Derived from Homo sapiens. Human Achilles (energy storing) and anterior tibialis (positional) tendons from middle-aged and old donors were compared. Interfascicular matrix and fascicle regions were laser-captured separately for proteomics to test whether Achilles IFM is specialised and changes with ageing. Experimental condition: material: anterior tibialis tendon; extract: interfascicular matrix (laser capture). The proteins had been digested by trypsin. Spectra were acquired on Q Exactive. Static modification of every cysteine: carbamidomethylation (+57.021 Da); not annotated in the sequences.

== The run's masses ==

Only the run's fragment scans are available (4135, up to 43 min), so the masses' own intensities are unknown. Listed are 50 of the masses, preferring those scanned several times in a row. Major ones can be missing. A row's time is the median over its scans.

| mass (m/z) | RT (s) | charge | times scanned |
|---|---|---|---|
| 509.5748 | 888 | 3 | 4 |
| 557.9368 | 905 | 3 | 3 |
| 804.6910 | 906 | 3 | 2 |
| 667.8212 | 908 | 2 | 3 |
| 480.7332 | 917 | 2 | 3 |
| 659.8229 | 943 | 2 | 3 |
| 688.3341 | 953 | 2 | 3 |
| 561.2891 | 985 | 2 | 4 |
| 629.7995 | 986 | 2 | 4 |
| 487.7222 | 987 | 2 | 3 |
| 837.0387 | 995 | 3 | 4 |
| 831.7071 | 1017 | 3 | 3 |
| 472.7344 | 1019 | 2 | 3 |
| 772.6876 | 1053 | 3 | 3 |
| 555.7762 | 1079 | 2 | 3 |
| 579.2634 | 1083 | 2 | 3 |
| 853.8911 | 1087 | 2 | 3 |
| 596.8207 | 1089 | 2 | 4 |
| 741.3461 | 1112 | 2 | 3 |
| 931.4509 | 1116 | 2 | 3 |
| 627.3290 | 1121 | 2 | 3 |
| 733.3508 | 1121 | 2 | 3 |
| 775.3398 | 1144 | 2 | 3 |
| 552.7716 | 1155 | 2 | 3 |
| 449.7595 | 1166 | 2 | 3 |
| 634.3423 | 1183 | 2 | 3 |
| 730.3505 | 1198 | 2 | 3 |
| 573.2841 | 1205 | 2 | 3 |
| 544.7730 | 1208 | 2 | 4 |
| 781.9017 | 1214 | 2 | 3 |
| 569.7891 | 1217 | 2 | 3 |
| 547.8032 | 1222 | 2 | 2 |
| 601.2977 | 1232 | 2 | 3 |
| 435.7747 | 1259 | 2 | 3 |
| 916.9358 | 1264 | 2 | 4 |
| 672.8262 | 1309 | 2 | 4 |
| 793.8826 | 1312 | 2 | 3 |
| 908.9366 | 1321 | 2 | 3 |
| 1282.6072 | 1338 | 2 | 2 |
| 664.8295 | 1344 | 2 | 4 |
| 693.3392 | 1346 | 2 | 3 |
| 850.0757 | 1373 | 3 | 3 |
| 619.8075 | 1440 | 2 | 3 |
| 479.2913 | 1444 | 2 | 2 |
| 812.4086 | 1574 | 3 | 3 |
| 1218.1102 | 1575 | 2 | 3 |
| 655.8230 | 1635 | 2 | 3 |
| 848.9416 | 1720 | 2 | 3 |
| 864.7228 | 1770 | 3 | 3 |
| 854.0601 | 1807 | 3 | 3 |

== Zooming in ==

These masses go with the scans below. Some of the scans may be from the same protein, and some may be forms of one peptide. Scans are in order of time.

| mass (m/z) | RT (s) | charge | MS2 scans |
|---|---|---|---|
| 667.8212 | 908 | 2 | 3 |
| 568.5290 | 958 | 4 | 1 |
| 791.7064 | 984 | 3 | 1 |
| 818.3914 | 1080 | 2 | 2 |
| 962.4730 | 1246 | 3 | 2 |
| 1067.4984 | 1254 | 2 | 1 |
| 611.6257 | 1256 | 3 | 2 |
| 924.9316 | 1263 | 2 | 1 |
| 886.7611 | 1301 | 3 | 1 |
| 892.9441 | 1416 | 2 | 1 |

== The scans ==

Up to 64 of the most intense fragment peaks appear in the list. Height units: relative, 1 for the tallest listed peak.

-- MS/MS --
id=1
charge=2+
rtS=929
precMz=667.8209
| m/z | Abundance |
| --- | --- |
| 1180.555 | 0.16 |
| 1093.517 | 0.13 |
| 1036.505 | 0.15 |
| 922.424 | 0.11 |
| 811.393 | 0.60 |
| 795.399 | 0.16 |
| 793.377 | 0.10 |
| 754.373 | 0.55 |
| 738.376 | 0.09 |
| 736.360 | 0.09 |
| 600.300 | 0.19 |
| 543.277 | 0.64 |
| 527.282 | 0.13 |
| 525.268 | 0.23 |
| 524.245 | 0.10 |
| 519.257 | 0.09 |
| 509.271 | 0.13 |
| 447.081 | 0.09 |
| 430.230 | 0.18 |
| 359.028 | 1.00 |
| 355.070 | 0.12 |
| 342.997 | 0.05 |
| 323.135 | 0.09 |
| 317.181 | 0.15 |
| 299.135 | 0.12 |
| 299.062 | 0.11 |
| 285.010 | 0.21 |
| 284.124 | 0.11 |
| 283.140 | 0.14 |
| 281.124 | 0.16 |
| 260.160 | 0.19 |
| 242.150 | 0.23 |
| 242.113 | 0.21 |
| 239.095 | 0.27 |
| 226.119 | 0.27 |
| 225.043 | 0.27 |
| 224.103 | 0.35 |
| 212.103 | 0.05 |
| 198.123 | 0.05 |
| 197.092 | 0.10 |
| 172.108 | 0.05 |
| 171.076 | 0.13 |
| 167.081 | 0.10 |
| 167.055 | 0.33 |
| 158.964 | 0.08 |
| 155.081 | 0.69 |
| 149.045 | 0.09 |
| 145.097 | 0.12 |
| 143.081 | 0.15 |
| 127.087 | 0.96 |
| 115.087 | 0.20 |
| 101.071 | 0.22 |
Labelled peaks:
* 101.071 = Imm-Q
* 127.087 = a2
* 143.081 = int. GP[+15.9949]-CO
* 155.081 = b2
* 171.076 = int. GP[+15.9949]
* 198.123 = int. PQ-CO
* 212.103 = int. GGP
* 224.103 = b3-H2O
* 226.119 = int. PQ
* 242.113 = b3
* 242.150 = y2-H2O
* 260.160 = y2
* 281.124 = b4-H2O
* 283.140 = int. GPQ
* 284.124 = int. P[+15.9949]GP[+15.9949]
* 299.135 = b4
* 317.181 = y3
* 430.230 = y4
* 524.245 = b6
* 527.282 = y5
* 754.373 = y8
* 811.393 = y9
* 922.424 = y10-NH3
* 1036.505 = y11
* 1093.517 = y12
* 1180.555 = y13
Rank 1: GPSGPQGP[+15.9949]GGPP[+15.9949]GP[+15.9949]K (toss-up); GPSGPQGPGGP[+15.9949]P[+15.9949]GP[+15.9949]K (long shot)
Positional isomers that this scan does not fully resolve.

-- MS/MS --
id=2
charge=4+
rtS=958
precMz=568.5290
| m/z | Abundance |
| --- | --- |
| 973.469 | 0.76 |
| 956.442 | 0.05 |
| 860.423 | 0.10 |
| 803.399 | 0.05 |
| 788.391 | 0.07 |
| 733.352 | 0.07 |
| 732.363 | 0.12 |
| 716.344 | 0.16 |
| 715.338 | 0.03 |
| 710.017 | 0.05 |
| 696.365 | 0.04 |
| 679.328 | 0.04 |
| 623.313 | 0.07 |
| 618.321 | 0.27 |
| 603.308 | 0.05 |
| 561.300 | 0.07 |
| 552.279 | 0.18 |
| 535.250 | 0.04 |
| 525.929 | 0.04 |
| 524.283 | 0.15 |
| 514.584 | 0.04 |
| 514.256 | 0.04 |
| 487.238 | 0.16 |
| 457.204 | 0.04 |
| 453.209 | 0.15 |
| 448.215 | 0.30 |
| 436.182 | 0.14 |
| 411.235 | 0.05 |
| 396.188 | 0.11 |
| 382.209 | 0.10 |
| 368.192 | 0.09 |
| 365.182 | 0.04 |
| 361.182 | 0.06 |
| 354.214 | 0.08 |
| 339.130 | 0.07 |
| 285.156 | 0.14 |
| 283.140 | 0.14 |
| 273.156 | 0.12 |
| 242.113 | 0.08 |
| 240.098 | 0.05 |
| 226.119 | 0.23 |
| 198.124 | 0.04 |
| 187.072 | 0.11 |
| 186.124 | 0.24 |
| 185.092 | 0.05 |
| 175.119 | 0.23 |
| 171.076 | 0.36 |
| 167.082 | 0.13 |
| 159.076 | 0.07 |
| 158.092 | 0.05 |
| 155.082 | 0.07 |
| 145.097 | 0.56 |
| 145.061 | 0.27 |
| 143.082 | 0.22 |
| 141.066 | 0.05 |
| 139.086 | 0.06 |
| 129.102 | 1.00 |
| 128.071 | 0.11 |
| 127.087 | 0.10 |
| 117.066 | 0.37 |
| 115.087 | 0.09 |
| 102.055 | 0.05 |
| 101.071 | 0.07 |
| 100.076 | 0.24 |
Labelled peaks:
* 101.071 = Imm-Q
* 102.055 = Imm-E
* 117.066 = a2
* 145.061 = b2
* 158.092 = y1-NH3
* 175.119 = y1
* 240.098 = b3-H2O
* 242.113 = int. P[+15.9949]GA
* 273.156 = int. SGK
* 285.156 = int. QGV
* 361.182 = y3
* 448.215 = y4
* 487.238 = y10 2+
* 561.300 = y5
* 618.321 = y6
* 623.313 = y13 2+
* 679.328 = y14-NH3 2+
* 715.338 = y7-NH3
* 716.344 = y15 2+
* 732.363 = y7
* 803.399 = y8
* 860.423 = y9
* 956.442 = y10-NH3
* 973.469 = y10
Rank 1: GSP[+15.9949]GP[+15.9949]QGVKGESGKP[+15.9949]GANGLSGER (toss-up)

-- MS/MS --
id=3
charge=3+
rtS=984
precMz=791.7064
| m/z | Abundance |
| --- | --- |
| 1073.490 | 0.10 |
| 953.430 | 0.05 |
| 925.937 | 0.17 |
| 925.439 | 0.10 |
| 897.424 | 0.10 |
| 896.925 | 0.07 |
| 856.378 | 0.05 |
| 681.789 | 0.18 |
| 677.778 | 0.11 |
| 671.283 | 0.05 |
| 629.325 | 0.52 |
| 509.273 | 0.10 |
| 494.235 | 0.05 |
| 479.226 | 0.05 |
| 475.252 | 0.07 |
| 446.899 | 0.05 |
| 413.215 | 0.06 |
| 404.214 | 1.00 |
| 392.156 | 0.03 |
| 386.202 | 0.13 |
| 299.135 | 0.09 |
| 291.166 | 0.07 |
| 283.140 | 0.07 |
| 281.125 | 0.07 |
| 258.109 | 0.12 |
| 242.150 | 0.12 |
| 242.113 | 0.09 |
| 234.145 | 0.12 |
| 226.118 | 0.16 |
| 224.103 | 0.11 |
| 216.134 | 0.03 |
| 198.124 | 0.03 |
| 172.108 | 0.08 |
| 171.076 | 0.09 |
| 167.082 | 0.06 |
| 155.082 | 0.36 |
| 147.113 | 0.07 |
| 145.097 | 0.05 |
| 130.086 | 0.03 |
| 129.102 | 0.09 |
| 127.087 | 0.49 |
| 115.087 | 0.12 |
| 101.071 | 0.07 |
Labelled peaks:
* 101.071 = Imm-Q
* 127.087 = a2
* 129.102 = y1-H2O
* 130.086 = y1-NH3
* 147.113 = y1
* 155.082 = b2
* 171.076 = int. GP[+15.9949]
* 198.124 = int. PQ-CO
* 216.134 = y2-H2O
* 224.103 = b3-H2O
* 226.118 = int. PQ
* 234.145 = y2
* 242.113 = b3
* 258.109 = int. P[+15.9949]GS
* 281.125 = b4-H2O
* 283.140 = int. GPQ
* 291.166 = y3
* 299.135 = b4
* 386.202 = y4-H2O
* 404.214 = y4
* 475.252 = y5
* 629.325 = y7
* 896.925 = y20 2+
* 897.424 = y20 2+ M+1
* 925.439 = y21 2+
* 925.937 = y21 2+ M+1
* 1073.490 = y12
Rank 1: GPSGPQGP[+15.9949]GGPP[+15.9949]GPKGNSGEPGAP[+15.9949]GSK (long shot)

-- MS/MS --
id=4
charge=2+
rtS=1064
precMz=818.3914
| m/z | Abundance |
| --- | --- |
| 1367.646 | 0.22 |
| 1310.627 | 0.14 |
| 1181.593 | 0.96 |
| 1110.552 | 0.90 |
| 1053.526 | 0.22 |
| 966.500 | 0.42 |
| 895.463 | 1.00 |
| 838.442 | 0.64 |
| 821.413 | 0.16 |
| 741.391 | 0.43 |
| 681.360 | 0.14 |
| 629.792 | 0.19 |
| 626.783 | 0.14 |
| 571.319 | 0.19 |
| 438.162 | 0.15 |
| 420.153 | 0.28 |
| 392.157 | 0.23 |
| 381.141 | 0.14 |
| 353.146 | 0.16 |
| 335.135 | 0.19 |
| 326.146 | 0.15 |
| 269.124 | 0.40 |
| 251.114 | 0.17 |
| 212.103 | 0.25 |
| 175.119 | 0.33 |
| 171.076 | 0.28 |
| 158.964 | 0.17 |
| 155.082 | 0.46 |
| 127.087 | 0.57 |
Labelled peaks:
* 127.087 = a2
* 155.082 = b2
* 171.076 = int. P[+15.9949]G
* 175.119 = y1
* 212.103 = int. PN
* 251.114 = b3-H2O
* 269.124 = b3
* 326.146 = b4
* 438.162 = b5-NH3
* 571.319 = y5
* 741.391 = y7
* 821.413 = y8-NH3
* 838.442 = y8
* 895.463 = y9
* 966.500 = y10
* 1053.526 = y11
* 1110.552 = y12
* 1181.593 = y13
* 1310.627 = y14
* 1367.646 = y15
Rank 1: GPNGEAGSAGPP[+15.9949]GP[+15.9949]P[+15.9949]GLR (likely)

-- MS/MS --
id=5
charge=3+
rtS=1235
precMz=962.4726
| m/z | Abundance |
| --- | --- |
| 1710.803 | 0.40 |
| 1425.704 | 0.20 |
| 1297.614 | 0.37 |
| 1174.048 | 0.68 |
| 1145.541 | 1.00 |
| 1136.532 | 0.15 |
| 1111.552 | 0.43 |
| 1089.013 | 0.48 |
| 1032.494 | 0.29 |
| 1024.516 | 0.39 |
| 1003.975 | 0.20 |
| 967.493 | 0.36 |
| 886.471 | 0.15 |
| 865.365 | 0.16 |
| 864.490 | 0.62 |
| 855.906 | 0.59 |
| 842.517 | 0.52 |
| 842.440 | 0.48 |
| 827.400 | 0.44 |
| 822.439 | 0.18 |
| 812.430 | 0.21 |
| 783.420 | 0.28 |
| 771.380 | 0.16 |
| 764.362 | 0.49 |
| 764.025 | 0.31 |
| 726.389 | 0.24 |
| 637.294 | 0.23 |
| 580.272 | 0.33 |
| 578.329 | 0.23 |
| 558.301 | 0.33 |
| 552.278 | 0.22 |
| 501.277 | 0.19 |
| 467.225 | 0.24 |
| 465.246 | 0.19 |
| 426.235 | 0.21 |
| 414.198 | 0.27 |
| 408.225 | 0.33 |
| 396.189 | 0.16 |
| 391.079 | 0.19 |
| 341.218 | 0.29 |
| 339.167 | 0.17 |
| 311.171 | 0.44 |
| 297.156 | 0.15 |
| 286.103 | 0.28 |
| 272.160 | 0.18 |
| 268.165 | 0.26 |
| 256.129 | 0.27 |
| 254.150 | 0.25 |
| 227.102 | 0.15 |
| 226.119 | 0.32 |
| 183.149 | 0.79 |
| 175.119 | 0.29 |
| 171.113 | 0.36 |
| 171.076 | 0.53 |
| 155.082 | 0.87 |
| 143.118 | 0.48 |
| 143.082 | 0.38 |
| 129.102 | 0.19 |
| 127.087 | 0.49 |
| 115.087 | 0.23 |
Labelled peaks:
* 127.087 = int. GP-CO
* 143.082 = int. GP[+15.9949]-CO
* 143.118 = a2
* 155.082 = int. GP
* 171.076 = int. GP[+15.9949]
* 171.113 = b2
* 175.119 = y1
* 226.119 = int. GPA
* 227.102 = int. P[+15.9949]P[+15.9949]
* 254.150 = b3-H2O
* 256.129 = int. TGP
* 268.165 = int. GPI
* 272.160 = b3
* 286.103 = int. P[+15.9949]GD
* 297.156 = int. PAGA
* 311.171 = b4-H2O
* 339.167 = int. P[+15.9949]GPA
* 396.189 = int. P[+15.9949]GPAG
* 408.225 = b5-H2O
* 414.198 = int. P[+15.9949]GDK
* 426.235 = b5
* 467.225 = int. P[+15.9949]GPAGA
* 501.277 = y5
* 558.301 = y6
* 578.329 = b7-H2O
* 726.389 = y8
* 822.439 = b9
* 855.906 = y19 2+
* 967.493 = y11
* 1003.975 = y23 2+
* 1024.516 = y12
* 1032.494 = y24 2+
* 1089.013 = y25 2+
* 1111.552 = y13
* 1136.532 = y26-H2O 2+
* 1145.541 = y26 2+
* 1174.048 = y27 2+
* 1297.614 = y15
* 1425.704 = y16
* 1710.803 = y19
Rank 1: GLTGPIGP[+15.9949]P[+15.9949]GPAGAP[+15.9949]GDKGESGPSGPAGPTGAR (likely)

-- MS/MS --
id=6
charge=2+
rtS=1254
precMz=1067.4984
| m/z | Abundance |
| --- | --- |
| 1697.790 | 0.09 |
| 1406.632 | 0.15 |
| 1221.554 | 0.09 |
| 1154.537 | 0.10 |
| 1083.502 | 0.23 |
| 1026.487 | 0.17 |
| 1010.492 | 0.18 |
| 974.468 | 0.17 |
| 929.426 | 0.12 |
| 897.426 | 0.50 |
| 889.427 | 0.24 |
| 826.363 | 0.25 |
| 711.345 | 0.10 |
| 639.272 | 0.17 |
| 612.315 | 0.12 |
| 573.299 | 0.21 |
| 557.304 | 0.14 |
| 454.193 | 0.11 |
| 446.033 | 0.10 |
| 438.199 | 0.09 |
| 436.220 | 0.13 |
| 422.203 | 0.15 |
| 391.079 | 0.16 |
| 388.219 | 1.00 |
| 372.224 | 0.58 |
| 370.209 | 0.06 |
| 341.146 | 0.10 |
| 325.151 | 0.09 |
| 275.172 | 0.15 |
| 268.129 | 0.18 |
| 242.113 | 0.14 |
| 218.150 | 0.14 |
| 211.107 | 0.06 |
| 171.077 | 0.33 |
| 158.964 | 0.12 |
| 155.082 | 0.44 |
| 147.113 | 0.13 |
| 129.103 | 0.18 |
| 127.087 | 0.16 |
Labelled peaks:
* 127.087 = int. PG-CO
* 129.103 = y1-H2O
* 147.113 = y1
* 155.082 = int. PG
* 171.077 = int. P[+15.9949]G
* 211.107 = int. PP[+15.9949]
* 218.150 = y2
* 242.113 = int. QP[+15.9949]
* 268.129 = int. GPP[+15.9949]
* 275.172 = y3
* 325.151 = int. GPP[+15.9949]G
* 341.146 = b4
* 370.209 = y4-H2O
* 388.219 = y4
* 422.203 = int. PGPP[+15.9949]G
* 436.220 = int. PP[+15.9949]GPA
* 438.199 = b5
* 454.193 = int. PP[+15.9949]GAD
* 573.299 = y6
* 897.426 = y20 2+
* 929.426 = y10
* 974.468 = y22 2+
* 1026.487 = y11
* 1083.502 = y12
* 1154.537 = y13
Rank 1: GEPGPP[+15.9949]GPAGFAGPP[+15.9949]GADGQP[+15.9949]GAK (likely)

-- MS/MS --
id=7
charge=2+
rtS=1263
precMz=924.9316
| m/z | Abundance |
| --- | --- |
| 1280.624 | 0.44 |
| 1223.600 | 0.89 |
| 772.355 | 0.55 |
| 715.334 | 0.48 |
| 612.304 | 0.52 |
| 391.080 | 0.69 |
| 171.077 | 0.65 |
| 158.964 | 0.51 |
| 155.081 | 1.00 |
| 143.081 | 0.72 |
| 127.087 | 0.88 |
Labelled peaks:
* 127.087 = a2
* 143.081 = int. P[+15.9949]G-CO
* 155.081 = b2
* 171.077 = int. P[+15.9949]G
* 612.304 = y13 2+
* 715.334 = y7
* 772.355 = y8
* 1223.600 = y13
* 1280.624 = y14
Rank 1: GPP[+15.9949]GPM[+15.9949]GPP[+15.9949]GLAGPP[+15.9949]GESGR (long shot); GP[+15.9949]P[+15.9949]GPMGPP[+15.9949]GLAGPP[+15.9949]GESGR (long shot); GPP[+15.9949]GP[+15.9949]MGPP[+15.9949]GLAGPP[+15.9949]GESGR (long shot)
Positional isomers that this scan does not fully resolve.

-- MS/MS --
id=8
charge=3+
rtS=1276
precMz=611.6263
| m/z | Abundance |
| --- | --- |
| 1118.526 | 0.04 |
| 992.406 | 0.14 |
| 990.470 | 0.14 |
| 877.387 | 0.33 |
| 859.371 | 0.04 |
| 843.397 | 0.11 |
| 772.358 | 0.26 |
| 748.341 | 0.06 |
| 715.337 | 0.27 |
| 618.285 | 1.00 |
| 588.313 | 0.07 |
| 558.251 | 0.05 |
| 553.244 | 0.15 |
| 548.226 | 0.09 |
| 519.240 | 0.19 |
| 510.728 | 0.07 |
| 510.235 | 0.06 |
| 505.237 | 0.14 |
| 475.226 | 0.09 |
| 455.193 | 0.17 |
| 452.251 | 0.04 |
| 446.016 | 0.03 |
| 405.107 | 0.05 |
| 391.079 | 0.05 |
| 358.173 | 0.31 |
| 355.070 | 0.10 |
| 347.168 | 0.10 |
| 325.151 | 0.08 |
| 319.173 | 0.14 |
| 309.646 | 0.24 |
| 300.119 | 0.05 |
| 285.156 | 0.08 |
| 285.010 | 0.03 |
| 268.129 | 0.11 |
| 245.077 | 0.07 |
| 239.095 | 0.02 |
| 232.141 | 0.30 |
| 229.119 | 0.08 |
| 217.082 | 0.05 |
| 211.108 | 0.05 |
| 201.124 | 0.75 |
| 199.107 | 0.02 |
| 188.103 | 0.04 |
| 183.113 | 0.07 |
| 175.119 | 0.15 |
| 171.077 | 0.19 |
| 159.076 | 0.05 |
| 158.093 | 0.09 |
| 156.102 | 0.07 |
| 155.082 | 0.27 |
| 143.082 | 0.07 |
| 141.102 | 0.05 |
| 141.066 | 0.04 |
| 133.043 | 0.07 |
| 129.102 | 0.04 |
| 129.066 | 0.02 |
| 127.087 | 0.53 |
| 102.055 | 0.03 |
Labelled peaks:
* 102.055 = Imm-E
* 127.087 = a2
* 129.066 = int. AG
* 143.082 = int. P[+15.9949]G-CO
* 155.082 = b2
* 158.093 = y1-NH3
* 171.077 = int. P[+15.9949]G
* 175.119 = y1
* 183.113 = int. PP[+15.9949]-CO
* 211.108 = int. PP[+15.9949]
* 217.082 = int. ES
* 232.141 = y2
* 268.129 = b3
* 300.119 = int. P[+15.9949]GE
* 309.646 = y6 2+
* 319.173 = y3
* 325.151 = b4
* 358.173 = y7 2+
* 452.251 = int. PP[+15.9949]GLA
* 505.237 = y5
* 553.244 = b6
* 618.285 = y6
* 715.337 = y7
* 772.358 = y8
* 843.397 = y9
* 859.371 = b10-H2O
* 877.387 = b10
* 990.470 = b11
* 1118.526 = b13
Rank 1: GPP[+15.9949]GPMGPP[+15.9949]GLAGPP[+15.9949]GESGR (toss-up)

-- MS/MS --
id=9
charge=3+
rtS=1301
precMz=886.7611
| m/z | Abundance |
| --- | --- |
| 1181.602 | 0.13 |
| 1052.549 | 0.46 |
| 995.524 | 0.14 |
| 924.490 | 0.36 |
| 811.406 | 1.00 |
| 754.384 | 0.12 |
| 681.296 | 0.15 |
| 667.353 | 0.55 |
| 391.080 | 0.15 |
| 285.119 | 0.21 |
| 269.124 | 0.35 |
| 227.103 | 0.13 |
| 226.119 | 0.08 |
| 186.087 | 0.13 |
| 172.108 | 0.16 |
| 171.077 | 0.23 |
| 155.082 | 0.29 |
Labelled peaks: none made
Rank 1: not identified

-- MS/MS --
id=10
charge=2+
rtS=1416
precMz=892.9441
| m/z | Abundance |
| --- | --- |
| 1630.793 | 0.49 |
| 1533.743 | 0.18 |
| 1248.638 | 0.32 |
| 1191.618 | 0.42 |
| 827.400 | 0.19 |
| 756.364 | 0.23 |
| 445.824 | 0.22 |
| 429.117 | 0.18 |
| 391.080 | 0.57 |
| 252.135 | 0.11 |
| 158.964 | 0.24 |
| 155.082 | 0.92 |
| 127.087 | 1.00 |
Labelled peaks:
* 127.087 = a2
* 155.082 = b2
* 252.135 = b3
* 756.364 = y8
* 827.400 = y9
* 1191.618 = y13
* 1248.638 = y14
* 1533.743 = y17
* 1630.793 = y18
Rank 1: GPPGPMGPPGLAGPPGESGR (toss-up); GPPGPMGPPGIAGPPGESGR (toss-up)
The sequence fits with Ile and with Leu.

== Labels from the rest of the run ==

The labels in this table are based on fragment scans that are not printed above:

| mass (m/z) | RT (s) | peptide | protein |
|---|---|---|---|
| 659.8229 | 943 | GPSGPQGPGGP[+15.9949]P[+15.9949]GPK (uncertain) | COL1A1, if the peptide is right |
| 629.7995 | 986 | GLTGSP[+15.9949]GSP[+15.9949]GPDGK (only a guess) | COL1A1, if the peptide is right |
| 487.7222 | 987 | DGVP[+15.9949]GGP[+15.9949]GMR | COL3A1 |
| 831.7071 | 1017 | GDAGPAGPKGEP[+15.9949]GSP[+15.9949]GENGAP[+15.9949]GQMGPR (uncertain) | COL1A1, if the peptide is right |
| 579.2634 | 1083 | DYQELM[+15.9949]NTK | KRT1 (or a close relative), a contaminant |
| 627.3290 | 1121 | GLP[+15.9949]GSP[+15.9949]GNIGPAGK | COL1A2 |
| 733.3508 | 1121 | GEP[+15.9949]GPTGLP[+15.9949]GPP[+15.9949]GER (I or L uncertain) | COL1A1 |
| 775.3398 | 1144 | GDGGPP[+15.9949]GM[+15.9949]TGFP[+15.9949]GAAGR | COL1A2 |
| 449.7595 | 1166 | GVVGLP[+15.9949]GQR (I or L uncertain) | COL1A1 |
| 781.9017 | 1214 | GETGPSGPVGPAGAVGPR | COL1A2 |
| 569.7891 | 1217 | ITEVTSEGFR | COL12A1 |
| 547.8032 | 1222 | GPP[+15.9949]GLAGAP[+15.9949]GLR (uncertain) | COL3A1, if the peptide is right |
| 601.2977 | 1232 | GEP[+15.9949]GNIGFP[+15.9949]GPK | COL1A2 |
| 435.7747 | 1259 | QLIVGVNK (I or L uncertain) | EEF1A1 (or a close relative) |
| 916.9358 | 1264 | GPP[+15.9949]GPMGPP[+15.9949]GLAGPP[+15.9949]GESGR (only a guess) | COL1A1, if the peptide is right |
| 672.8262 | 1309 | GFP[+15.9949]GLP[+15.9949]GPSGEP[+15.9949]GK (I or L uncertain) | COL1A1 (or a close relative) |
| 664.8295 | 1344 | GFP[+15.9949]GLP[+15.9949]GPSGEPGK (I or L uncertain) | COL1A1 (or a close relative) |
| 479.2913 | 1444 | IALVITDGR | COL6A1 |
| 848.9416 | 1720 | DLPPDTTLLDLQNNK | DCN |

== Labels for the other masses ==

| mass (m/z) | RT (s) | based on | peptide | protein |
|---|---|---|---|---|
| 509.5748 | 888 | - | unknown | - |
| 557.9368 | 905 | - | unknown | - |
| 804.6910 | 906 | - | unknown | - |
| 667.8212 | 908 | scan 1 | GPSGPQGP[+15.9949]GGPP[+15.9949]GP[+15.9949]K (only a guess) | COL1A1, if the peptide is right |
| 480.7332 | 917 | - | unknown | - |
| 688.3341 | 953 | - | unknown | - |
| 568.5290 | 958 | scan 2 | GSP[+15.9949]GP[+15.9949]QGVKGESGKP[+15.9949]GANGLSGER (uncertain) | COL3A1, if the peptide is right |
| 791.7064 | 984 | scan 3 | GPSGPQGP[+15.9949]GGPP[+15.9949]GPKGNSGEPGAP[+15.9949]GSK (only a guess) | COL1A1, if the peptide is right |
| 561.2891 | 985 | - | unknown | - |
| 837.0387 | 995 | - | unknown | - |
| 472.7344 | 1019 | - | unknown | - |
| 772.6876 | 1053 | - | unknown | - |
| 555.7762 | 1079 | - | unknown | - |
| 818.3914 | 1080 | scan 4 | GPNGEAGSAGPP[+15.9949]GP[+15.9949]P[+15.9949]GLR (uncertain) | COL1A2, if the peptide is right |
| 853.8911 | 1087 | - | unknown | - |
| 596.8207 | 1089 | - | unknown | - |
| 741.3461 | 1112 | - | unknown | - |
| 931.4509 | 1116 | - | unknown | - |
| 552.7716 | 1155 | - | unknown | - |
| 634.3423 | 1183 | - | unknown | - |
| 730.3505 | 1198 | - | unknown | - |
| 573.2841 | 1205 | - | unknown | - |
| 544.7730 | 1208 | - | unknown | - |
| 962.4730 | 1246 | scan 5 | GLTGPIGP[+15.9949]P[+15.9949]GPAGAP[+15.9949]GDKGESGPSGPAGPTGAR (uncertain) | COL1A1, if the peptide is right |
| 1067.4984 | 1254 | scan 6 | GEPGPP[+15.9949]GPAGFAGPP[+15.9949]GADGQP[+15.9949]GAK (uncertain) | COL1A1, if the peptide is right |
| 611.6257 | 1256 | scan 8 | GPP[+15.9949]GPMGPP[+15.9949]GLAGPP[+15.9949]GESGR (uncertain) | COL1A1, if the peptide is right |
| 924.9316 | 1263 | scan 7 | GPP[+15.9949]GPM[+15.9949]GPP[+15.9949]GLAGPP[+15.9949]GESGR (only a guess) | COL1A1, if the peptide is right |
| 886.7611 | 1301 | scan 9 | unknown | - |
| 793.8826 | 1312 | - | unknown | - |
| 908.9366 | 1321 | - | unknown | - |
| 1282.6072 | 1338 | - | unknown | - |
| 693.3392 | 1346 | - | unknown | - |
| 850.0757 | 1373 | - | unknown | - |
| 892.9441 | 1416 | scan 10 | GPPGPMGPPGLAGPPGESGR (I or L uncertain) | COL1A1 |
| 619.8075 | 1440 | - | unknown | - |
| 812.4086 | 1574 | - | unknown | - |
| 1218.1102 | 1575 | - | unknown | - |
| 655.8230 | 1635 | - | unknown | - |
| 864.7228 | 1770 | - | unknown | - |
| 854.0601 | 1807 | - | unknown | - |